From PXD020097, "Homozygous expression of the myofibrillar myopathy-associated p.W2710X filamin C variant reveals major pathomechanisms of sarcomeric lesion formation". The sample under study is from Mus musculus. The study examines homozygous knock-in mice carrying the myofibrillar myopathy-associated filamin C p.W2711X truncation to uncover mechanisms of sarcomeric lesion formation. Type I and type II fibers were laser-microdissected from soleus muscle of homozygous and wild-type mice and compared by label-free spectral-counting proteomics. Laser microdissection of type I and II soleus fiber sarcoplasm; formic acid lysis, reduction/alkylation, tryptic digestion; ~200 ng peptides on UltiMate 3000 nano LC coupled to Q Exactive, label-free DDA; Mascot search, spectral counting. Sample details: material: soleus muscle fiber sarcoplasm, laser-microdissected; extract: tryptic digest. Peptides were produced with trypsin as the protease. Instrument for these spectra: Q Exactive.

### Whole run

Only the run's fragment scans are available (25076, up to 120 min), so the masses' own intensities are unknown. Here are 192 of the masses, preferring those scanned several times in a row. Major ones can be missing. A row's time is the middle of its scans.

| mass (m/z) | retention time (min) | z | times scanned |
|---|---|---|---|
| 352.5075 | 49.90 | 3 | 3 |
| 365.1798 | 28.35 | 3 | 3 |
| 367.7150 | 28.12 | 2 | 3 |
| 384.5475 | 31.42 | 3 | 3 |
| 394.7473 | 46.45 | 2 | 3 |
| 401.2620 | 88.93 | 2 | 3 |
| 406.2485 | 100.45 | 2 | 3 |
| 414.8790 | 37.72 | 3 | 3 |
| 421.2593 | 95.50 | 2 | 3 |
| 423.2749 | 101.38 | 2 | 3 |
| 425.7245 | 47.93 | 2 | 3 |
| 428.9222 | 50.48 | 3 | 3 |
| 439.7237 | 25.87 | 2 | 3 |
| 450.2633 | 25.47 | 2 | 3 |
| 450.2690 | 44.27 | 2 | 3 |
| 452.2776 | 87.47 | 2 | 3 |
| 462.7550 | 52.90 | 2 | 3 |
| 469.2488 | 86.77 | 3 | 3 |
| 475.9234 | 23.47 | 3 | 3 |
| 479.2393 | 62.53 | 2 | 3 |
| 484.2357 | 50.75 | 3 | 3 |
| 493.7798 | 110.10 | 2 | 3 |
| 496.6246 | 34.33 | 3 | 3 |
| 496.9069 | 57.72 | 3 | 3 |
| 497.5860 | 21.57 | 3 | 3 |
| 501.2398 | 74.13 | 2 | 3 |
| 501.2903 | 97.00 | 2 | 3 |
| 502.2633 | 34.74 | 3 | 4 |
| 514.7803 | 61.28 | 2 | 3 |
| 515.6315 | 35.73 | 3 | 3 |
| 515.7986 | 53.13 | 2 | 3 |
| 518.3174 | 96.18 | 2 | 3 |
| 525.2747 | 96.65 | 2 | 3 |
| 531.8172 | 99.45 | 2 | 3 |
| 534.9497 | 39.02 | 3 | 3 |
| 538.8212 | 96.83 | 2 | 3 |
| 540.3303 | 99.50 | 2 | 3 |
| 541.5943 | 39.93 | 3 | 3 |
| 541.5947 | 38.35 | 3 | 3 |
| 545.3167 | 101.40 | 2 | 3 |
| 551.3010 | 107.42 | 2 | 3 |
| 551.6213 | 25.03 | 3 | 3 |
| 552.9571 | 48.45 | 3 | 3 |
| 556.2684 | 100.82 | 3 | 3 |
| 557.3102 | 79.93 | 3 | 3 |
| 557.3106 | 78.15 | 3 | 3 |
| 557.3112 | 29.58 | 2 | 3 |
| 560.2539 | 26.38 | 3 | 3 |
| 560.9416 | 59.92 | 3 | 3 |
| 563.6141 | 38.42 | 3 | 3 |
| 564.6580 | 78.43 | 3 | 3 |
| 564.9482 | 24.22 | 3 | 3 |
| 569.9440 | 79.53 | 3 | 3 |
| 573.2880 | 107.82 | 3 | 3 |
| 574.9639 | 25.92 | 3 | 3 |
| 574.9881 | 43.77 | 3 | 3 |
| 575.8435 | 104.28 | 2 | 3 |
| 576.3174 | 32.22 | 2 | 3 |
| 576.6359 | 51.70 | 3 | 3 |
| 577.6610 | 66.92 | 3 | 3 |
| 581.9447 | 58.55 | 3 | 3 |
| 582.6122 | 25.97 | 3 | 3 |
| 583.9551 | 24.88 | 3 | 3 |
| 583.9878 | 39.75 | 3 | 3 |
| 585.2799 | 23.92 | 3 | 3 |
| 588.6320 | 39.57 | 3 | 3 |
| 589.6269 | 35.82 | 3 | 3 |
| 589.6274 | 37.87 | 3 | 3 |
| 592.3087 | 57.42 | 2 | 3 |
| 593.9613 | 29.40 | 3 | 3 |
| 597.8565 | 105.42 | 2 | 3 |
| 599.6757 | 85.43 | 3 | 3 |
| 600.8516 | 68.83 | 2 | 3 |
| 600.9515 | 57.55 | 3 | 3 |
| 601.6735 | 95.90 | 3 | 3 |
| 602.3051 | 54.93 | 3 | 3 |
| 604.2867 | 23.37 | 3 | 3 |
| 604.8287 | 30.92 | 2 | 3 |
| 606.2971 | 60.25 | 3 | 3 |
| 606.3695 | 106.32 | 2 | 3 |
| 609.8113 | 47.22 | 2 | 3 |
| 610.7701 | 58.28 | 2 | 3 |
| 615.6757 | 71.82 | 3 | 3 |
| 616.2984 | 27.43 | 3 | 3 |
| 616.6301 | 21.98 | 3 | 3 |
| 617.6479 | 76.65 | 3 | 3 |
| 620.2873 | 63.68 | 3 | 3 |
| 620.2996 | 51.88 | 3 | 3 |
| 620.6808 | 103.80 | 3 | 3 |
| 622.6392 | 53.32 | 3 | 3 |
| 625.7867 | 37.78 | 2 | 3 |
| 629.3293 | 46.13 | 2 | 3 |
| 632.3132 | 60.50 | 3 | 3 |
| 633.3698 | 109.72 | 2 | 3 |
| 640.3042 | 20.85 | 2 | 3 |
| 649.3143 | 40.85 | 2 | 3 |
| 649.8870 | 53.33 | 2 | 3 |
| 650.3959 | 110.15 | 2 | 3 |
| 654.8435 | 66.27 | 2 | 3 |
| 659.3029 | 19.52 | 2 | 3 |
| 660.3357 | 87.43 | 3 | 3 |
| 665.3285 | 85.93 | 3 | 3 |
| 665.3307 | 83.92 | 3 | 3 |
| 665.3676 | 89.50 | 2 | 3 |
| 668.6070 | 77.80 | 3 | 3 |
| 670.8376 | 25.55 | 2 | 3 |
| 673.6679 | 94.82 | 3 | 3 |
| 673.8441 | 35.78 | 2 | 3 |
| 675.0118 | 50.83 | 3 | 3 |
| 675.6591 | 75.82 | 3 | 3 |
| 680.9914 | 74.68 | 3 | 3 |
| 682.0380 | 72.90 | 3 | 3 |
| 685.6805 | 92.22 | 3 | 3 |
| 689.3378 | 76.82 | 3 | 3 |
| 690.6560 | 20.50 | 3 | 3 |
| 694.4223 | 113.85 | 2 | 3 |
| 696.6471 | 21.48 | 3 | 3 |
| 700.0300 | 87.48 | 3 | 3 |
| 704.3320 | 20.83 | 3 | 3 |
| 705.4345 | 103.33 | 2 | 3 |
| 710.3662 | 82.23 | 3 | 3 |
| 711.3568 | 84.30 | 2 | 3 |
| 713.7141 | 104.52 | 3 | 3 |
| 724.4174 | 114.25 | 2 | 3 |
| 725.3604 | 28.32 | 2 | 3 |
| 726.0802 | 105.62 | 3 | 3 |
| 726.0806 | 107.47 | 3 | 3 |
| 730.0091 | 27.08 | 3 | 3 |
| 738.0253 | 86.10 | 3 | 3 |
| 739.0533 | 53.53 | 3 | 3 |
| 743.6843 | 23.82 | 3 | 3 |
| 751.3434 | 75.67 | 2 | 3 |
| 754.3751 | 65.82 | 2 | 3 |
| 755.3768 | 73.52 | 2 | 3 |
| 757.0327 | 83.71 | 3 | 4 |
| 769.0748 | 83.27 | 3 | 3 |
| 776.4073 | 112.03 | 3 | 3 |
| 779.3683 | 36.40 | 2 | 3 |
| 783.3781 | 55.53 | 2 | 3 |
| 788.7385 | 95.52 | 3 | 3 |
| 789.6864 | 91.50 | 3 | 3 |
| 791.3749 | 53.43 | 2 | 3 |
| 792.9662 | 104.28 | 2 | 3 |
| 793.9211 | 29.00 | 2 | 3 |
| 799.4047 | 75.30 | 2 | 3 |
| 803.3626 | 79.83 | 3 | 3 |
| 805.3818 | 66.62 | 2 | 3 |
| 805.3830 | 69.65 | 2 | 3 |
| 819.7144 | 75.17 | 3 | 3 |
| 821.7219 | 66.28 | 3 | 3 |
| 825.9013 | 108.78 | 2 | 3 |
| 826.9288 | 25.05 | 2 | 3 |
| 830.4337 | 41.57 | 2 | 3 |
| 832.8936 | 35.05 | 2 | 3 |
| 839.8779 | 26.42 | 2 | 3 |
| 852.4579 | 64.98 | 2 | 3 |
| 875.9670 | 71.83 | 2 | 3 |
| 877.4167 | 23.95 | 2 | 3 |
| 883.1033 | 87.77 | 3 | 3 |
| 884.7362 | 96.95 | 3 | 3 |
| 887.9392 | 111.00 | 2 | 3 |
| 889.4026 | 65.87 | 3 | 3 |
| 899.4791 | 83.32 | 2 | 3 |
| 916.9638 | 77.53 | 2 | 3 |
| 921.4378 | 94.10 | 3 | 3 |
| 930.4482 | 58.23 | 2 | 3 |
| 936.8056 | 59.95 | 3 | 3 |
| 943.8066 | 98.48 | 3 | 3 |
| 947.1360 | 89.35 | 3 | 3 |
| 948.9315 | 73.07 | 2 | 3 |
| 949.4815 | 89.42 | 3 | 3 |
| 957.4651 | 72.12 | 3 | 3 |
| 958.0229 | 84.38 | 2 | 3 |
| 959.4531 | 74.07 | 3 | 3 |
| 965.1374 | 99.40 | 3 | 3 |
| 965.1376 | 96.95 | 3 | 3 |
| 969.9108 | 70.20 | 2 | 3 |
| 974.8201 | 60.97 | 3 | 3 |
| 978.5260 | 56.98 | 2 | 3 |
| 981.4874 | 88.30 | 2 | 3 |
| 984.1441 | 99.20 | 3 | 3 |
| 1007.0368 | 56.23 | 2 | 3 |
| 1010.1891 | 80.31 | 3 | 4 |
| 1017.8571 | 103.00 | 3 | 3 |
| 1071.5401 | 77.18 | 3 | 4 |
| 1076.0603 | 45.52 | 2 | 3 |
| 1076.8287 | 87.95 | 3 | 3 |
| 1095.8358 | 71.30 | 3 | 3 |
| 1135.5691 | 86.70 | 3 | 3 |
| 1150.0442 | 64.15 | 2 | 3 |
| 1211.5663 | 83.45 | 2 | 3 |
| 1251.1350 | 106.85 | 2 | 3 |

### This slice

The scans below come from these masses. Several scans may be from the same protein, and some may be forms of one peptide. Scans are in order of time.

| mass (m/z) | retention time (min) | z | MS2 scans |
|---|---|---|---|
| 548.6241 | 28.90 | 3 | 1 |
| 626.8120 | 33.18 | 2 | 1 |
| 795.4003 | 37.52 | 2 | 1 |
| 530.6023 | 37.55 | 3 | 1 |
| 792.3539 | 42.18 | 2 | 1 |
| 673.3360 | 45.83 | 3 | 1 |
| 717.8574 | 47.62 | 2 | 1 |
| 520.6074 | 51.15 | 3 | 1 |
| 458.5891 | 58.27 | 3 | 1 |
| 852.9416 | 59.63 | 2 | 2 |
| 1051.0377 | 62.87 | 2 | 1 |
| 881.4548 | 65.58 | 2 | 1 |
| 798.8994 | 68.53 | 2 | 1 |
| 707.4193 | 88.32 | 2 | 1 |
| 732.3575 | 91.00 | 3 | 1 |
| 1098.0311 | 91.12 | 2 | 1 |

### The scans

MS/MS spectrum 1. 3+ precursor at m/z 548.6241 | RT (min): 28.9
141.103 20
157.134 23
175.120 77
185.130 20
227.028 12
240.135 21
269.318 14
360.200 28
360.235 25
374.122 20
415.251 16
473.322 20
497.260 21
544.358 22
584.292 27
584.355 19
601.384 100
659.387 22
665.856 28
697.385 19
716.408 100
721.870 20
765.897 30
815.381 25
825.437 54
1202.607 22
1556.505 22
What each peak is: 175.120 = y1 +R, 360.235 = y2 +K[Carbamidomethyl], 473.322 = y3 +L, 601.384 = y4 +Q, 716.408 = y5 +D, 415.251 = y6(2+) +I, 1202.607 = y9 +DEE, 665.856 = y10(2+) +K, 765.897 = y12(2+) +AE, 185.130 = b2 +IA, 815.381 = b7, 584.355 = y4-NH3, 721.870 = y11-NH3(2+), 157.134 = a2, 374.122 = int DEE
Suggested sequence: IAEKDEEIDQLK[Carbamidomethyl]R
Reliability: high

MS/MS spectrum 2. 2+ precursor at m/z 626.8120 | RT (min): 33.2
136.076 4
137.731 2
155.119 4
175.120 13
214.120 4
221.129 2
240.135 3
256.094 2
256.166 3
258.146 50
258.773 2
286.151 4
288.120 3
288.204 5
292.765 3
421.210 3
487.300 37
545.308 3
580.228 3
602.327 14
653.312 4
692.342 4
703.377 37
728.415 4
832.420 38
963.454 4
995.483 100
What each peak is: 175.120 = y1 +R, 703.377 = y5, 832.420 = y6 +E, 995.483 = y7 +Y, 258.146 = b2 +EK, 421.210 = b3 +Y, 286.151 = y2-NH3, 240.135 = b2-H2O, 288.120 = int TE[Carbamidomethyl], 136.076 = imm Y
Suggested sequence: EKYEITE[Carbamidomethyl]QR
Reliability: moderate

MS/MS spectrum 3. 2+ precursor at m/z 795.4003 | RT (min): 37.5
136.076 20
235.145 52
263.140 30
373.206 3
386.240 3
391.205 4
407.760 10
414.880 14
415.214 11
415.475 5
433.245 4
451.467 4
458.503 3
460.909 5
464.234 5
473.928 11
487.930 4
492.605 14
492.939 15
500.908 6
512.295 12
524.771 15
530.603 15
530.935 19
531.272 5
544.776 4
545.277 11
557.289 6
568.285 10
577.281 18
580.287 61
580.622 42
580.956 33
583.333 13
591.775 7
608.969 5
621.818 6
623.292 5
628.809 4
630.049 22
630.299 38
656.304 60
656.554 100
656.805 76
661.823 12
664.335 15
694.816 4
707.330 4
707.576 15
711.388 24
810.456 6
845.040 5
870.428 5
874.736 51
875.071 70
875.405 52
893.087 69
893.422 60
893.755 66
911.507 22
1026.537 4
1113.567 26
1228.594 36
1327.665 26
What each peak is: 512.295 = y4, 583.333 = y5 +A, 711.388 = y6 +Q, 810.456 = y7 +V, 911.507 = y8 +T, 1026.537 = y9 +D, 1113.567 = y10 +S, 557.289 = y10(2+), 1228.594 = y11 +D, 1327.665 = y12 +V, 664.335 = y12(2+), 263.140 = b2 +YV, 235.145 = a2, 136.076 = imm Y
Suggested sequence: YVVDSDTVQAHTVR
Reliability: very high

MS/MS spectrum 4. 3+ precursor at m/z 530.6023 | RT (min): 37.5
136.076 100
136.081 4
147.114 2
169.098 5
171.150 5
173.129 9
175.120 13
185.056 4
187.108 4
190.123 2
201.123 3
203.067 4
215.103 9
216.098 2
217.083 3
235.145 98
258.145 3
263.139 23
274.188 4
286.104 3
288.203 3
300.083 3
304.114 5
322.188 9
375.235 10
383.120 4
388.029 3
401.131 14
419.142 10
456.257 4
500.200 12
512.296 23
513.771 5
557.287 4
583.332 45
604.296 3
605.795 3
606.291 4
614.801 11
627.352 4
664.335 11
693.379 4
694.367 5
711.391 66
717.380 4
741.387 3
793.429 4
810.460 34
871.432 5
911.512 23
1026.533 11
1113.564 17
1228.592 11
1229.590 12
Same neutral mass as scan 3, in a different charge state and at about the same time. The peaks in common include that scan's y6, y7, y8, y9, y10, y10(2+), y11 and y12(2+).
What each peak is: 175.120 = y1 +R, 274.188 = y2 +V, 375.235 = y3 +T, 512.296 = y4 +H, 583.332 = y5 +A, 711.391 = y6 +Q, 810.460 = y7 +V, 911.512 = y8 +T, 456.257 = y8(2+), 1026.533 = y9 +D, 513.771 = y9(2+), 1113.564 = y10 +S, 557.287 = y10(2+), 1228.592 = y11 +D, 614.801 = y11(2+), 664.335 = y12(2+) +V, 263.139 = b2 +YV, 693.379 = y6-H2O, 694.367 = y6-NH3, 793.429 = y7-NH3, 605.795 = y11-H2O(2+), 606.291 = y11-NH3(2+), 235.145 = a2, 173.129 = int TV-CO, 185.056 = int DS-H2O, 187.108 = int VD-CO, 201.123 = int TV, 203.067 = int DS, 215.103 = int VD, 217.083 = int DT, 286.104 = int SDT-H2O, 304.114 = int SDT, 419.142 = int DSDT, 136.076 = imm Y, 1229.590 = y11 M+1
Suggested sequence: YVVDSDTVQAHTVR
Reliability: very high

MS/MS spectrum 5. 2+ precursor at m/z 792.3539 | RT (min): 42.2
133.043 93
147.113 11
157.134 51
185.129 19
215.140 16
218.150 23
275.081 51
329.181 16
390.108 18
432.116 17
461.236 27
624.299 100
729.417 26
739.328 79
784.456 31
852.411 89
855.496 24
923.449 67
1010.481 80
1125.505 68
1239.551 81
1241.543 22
What each peak is: 147.113 = y1 +K, 218.150 = y2 +A, 461.236 = y4 +NE, 624.299 = y5 +Y, 739.328 = y6 +D, 852.411 = y7 +L, 923.449 = y8 +A, 1010.481 = y9 +S, 1125.505 = y10 +D, 1239.551 = y11 +N, 185.129 = b2 +AL, 329.181 = y3-H2O, 157.134 = a2, 275.081 = int C[Carbamidomethyl]N, 390.108 = int C[Carbamidomethyl]ND, 133.043 = imm C(cam)
Suggested sequence: ALC[Carbamidomethyl]NDSALDYNEAK
Reliability: very high

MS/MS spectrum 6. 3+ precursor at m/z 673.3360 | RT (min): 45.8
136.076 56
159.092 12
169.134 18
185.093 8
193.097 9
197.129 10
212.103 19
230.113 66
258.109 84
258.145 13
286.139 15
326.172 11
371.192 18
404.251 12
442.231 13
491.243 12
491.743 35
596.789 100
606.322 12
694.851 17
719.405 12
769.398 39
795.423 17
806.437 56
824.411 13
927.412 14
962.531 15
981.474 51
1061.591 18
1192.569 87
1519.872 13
What each peak is: 769.398 = y6, 981.474 = y8 +PD, 491.243 = y8(2+), 1192.569 = y10 +PN, 596.789 = y10(2+), 694.851 = y12(2+) +PV, 824.411 = y15(2+) +AST, 258.109 = b2 +[Carbamidomethyl]-AE, 371.192 = b3 +L, 442.231 = b4 +A, 230.113 = a2, 169.134 = int PV-CO, 197.129 = int PV, 212.103 = int PN, 286.139 = int STP
Suggested sequence: [Carbamidomethyl]-AELASTPVPNPDHQESLR
Reliability: very low

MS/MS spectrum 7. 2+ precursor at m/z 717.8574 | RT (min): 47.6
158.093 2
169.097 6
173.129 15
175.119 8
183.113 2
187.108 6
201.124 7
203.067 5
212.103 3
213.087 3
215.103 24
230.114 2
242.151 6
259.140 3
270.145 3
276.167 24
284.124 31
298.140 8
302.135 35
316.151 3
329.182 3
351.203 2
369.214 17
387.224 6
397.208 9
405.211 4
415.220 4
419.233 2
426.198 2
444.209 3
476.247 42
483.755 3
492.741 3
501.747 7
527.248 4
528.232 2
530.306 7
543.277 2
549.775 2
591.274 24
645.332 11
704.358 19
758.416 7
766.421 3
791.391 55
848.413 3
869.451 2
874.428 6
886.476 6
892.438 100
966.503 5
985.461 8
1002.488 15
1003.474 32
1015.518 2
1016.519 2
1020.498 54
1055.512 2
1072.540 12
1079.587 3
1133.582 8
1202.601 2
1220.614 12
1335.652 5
What each peak is: none made
Suggested sequence: unknown
Several fragments fit a peptide of similar m/z: KKHADSVAELGEQIDNLQR, charge 3, m/z 717.71; its peaks: 175.119 = y1, 530.306 = y4, 645.332 = y5, 758.416 = y6, 766.421 = b7, 886.476 = y7, 966.503 = b9, 1015.518 = y8, 1072.540 = y9, 1079.587 = b10

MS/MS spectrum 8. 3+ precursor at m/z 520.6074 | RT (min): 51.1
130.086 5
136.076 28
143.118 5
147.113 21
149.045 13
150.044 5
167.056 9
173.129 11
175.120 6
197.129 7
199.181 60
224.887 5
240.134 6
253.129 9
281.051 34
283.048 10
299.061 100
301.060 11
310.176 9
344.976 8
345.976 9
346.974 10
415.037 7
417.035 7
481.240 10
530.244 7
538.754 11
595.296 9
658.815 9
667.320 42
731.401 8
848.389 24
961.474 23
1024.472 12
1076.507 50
What each peak is: 147.113 = y1 +K, 310.176 = y2 +Y, 848.389 = y6, 961.474 = y7 +I, 481.240 = y7(2+), 1076.507 = y8 +D, 538.754 = y8(2+), 595.296 = y9(2+) +I, 667.320 = y11(2+) +GS, 130.086 = y1-NH3, 530.244 = y8-NH3(2+), 658.815 = y11-NH3(2+), 199.181 = a2, 136.076 = imm Y
Suggested sequence: LLGSIDIDH[Carbamidomethyl]TQYK
Reliability: moderate
Competing matches: LLGSIDID[Carbamidomethyl]HTQYK (very low)

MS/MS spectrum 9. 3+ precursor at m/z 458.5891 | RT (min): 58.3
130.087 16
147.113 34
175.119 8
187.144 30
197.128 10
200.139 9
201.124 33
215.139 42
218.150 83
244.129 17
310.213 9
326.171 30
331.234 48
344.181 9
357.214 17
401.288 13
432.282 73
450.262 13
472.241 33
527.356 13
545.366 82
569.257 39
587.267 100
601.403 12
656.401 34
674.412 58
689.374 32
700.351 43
What each peak is: 147.113 = y1 +K, 218.150 = y2 +A, 331.234 = y3 +L, 432.282 = y4 +T, 545.366 = y5 +L, 674.412 = y6 +E, 244.129 = b2 +KD, 357.214 = b3 +I, 472.241 = b4 +D, 587.267 = b5 +D, 700.351 = b6 +L, 130.087 = y1-NH3, 200.139 = y2-H2O, 201.124 = y2-NH3, 527.356 = y5-H2O, 656.401 = y6-H2O, 569.257 = b5-H2O, 187.144 = int LT-CO, 197.128 = int LT-H2O, 215.139 = int LT, 326.171 = int ELT-H2O, 344.181 = int ELT
Suggested sequence: KDIDDLELTLAK
Reliability: very high

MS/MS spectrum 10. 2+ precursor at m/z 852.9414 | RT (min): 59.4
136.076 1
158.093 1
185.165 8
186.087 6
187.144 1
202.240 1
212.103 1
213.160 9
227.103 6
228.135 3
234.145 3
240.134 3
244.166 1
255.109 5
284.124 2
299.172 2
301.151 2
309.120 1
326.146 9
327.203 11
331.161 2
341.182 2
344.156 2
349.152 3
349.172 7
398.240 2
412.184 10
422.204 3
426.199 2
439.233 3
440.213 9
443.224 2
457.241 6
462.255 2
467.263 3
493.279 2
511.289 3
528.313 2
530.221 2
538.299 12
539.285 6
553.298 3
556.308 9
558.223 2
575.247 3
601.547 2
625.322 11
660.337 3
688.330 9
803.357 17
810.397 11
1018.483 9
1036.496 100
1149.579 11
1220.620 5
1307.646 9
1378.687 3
What each peak is: 234.145 = y2 +SK, 349.172 = y3 +D, 462.255 = y4 +I, 625.322 = y5 +Y, 810.397 = y7 +GQ, 1036.496 = y9 +PE, 1149.579 = y10 +I, 1220.620 = y11 +A, 1307.646 = y12 +S, 1378.687 = y13 +A, 213.160 = b2 +VL, 327.203 = b3 +N, 398.240 = b4 +A, 556.308 = b6 +SA, 331.161 = y3-H2O, 1018.483 = y9-H2O, 467.263 = b5-H2O, 538.299 = b6-H2O, 539.285 = b6-NH3, 185.165 = a2, 528.313 = a6, 158.093 = int NA-CO, 186.087 = int NA, 227.103 = int PE, 228.135 = int LN, 284.124 = int PEG, 299.172 = int LNA, 344.156 = int NASA, 349.152 = int GQY, 412.184 = int PEGQ, 575.247 = int PEGQY, 688.330 = int PEGQYI, 136.076 = imm Y
Suggested sequence: VLNASAIPEGQYIDSK
Reliability: very high

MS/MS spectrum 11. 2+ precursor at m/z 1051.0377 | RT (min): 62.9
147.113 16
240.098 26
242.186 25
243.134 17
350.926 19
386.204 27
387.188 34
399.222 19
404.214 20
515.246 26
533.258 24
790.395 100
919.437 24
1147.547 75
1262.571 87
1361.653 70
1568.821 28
What each peak is: 147.113 = y1 +K, 404.214 = y3 +QE, 533.258 = y4 +E, 790.395 = y7 +GSL, 919.437 = y8 +E, 1147.547 = y10 +DL, 1262.571 = y11 +D, 1361.653 = y12 +V, 242.186 = b2 +IK, 1568.821 = b14, 386.204 = y3-H2O, 387.188 = y3-NH3, 515.246 = y4-H2O, 243.134 = int LE
Suggested sequence: IKLEQQVDDLEGSLEQEK
Reliability: very high

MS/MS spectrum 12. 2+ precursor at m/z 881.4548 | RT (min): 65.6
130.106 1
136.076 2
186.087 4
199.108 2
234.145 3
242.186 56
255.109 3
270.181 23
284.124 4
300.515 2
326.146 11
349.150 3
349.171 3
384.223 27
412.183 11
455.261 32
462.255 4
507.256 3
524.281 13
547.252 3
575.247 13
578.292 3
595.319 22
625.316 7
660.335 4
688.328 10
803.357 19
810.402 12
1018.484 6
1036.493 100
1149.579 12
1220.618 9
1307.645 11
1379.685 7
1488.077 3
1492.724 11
Compared with scan 10, this peptide measures about 57.03 Da heavier. Recurring here: scan 10's y3, y4, y5, y7, y9, y10, y11 and y12. Shifted by that mass: scan 10's b2 to 270.181, b3 to 384.223, b4 to 455.261.
What each peak is: 234.145 = y2 +SK, 349.171 = y3 +D, 462.255 = y4 +I, 625.316 = y5 +Y, 810.402 = y7 +GQ, 1036.493 = y9 +PE, 1149.579 = y10 +I, 1220.618 = y11 +A, 1307.645 = y12 +S, 1492.724 = y14 +NA, 270.181 = b2 +[Carbamidomethyl]-VL, 384.223 = b3 +N, 455.261 = b4 +A, 1018.484 = y9-H2O, 524.281 = b5-H2O, 595.319 = b6-H2O, 242.186 = a2, 186.087 = int NA, 284.124 = int PEG, 349.150 = int GQY, 412.183 = int PEGQ, 575.247 = int PEGQY, 688.328 = int PEGQYI, 136.076 = imm Y
Suggested sequence: [Carbamidomethyl]-VLNASAIPEGQYIDSK
Reliability: moderate

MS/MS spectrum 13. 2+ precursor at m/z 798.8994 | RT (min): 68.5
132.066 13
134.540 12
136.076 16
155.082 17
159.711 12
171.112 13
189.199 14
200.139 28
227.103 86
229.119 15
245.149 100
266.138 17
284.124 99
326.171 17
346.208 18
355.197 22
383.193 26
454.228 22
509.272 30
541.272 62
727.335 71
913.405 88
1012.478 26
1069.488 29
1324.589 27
What each peak is: 541.272 = b5, 727.335 = b7 +GE, 913.405 = b9 +GE, 1012.478 = b10 +V, 1069.488 = b11 +G, 200.139 = a2, 284.124 = int GPE, 326.171 = int PEV, 383.193 = int EVGP
Suggested sequence: [Carbamidomethyl]-VAQGQGEGEVGPEVAL
Reliability: very low

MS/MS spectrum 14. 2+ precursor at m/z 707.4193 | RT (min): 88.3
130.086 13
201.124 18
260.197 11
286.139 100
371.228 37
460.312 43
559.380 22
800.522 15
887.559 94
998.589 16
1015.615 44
What each peak is: 260.197 = y2 +LK, 460.312 = y4 +SL, 559.380 = y5 +V, 800.522 = y7 +QI, 887.559 = y8 +S, 1015.615 = y9 +Q, 286.139 = b3 +IGD, 130.086 = y1-NH3, 998.589 = y9-NH3, 201.124 = int SL
Suggested sequence: IGDLQSQIVSLLK
Reliability: very high

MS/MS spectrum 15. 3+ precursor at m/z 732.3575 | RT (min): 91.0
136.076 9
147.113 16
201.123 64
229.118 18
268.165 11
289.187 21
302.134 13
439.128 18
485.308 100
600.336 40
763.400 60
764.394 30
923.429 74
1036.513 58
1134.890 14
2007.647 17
What each peak is: 147.113 = y1 +K, 289.187 = y3 +AA, 485.308 = y5 +PV, 600.336 = y6 +D, 763.400 = y7 +Y, 923.429 = y8 +C[Carbamidomethyl], 1036.513 = y9 +L, 229.118 = b2 +DL, 201.123 = a2, 268.165 = int PVA, 302.134 = int TEA, 439.128 = int C[Carbamidomethyl]YD, 136.076 = imm Y
Suggested sequence: DLQTEASLDSVLC[Carbamidomethyl]YDPVAAK
Reliability: high

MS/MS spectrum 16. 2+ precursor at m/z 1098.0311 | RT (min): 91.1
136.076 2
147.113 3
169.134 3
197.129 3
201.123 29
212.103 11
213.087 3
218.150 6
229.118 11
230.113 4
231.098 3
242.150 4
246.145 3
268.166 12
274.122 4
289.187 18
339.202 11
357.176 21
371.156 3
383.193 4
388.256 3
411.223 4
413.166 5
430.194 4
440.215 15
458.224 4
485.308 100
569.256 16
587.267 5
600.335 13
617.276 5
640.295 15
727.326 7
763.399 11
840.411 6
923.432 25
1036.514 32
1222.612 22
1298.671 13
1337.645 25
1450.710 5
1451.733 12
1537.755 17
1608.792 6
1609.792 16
The same neutral mass as scan 15, in a different charge state and at about the same time. The peaks in common include that scan's b2, y1, y3, y5, y6, y7, y8 and y9.
What each peak is: 147.113 = y1 +K, 218.150 = y2 +A, 289.187 = y3 +A, 388.256 = y4 +V, 485.308 = y5 +P, 600.335 = y6 +D, 763.399 = y7 +Y, 923.432 = y8 +C[Carbamidomethyl], 1036.514 = y9 +L, 1222.612 = y11 +SV, 1337.645 = y12 +D, 1537.755 = y14 +SL, 1608.792 = y15 +A, 229.118 = b2 +DL, 357.176 = b3 +Q, 458.224 = b4 +T, 587.267 = b5 +E, 440.215 = b4-H2O, 569.256 = b5-H2O, 640.295 = b6-H2O, 727.326 = b7-H2O, 840.411 = b8-H2O, 201.123 = a2, 169.134 = int PV-CO, 197.129 = int PV, 212.103 = int QT-H2O, 213.087 = int DP, 230.113 = int QT, 231.098 = int TE, 242.150 = int LQ, 268.166 = int PVA, 274.122 = int LC[Carbamidomethyl], 339.202 = int PVAA, 383.193 = int DPVA, 430.194 = int QTEA, 136.076 = imm Y
Suggested sequence: DLQTEASLDSVLC[Carbamidomethyl]YDPVAAK
Reliability: very high

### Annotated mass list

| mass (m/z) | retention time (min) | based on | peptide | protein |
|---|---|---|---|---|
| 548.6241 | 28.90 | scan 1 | IAEKDEEIDQLK[Carbamidomethyl]R | Myh2 (or a close relative) |
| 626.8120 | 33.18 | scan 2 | EKYEITE[Carbamidomethyl]QR (uncertain) | Rpl6, if the peptide is right |
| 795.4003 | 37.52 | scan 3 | YVVDSDTVQAHTVR | Synpo2 |
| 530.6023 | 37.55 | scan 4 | YVVDSDTVQAHTVR | Synpo2 |
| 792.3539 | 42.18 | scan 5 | ALC[Carbamidomethyl]NDSALDYNEAK | Atp2a2 (or a close relative) |
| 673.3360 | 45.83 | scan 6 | [Carbamidomethyl]-AELASTPVPNPDHQESLR (only a guess) | Synpo2l, if the peptide is right |
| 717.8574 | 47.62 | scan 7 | unknown | - |
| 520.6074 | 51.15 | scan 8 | LLGSIDIDH[Carbamidomethyl]TQYK (uncertain) | Myh2 (or a close relative), if the peptide is right |
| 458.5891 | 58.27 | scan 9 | KDIDDLELTLAK | Myh2 (or a close relative) |
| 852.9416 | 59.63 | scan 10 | VLNASAIPEGQYIDSK | Myh2 |
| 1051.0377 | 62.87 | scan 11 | IKLEQQVDDLEGSLEQEK | Myh2 (or a close relative) |
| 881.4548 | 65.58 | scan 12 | [Carbamidomethyl]-VLNASAIPEGQYIDSK (uncertain) | Myh2, if the peptide is right |
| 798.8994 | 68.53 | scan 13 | [Carbamidomethyl]-VAQGQGEGEVGPEVAL (only a guess) | Ndufb7, if the peptide is right |
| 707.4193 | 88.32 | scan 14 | IGDLQSQIVSLLK | Col6a3 |
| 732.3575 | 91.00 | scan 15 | DLQTEASLDSVLC[Carbamidomethyl]YDPVAAK | Klhl41 |
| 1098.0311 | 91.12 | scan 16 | DLQTEASLDSVLC[Carbamidomethyl]YDPVAAK | Klhl41 |

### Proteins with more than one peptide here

- Scans 1, 9, 10 and 11: 4 peptides of Myosin-2 (Myh2, G3UW82). These scans cover residues 731-746, 959-970, 1032-1049 and 1583-1595 of its 1942 residues. 3 of the peptides could also come from a close relative. Scans 8 and 12 may belong here too.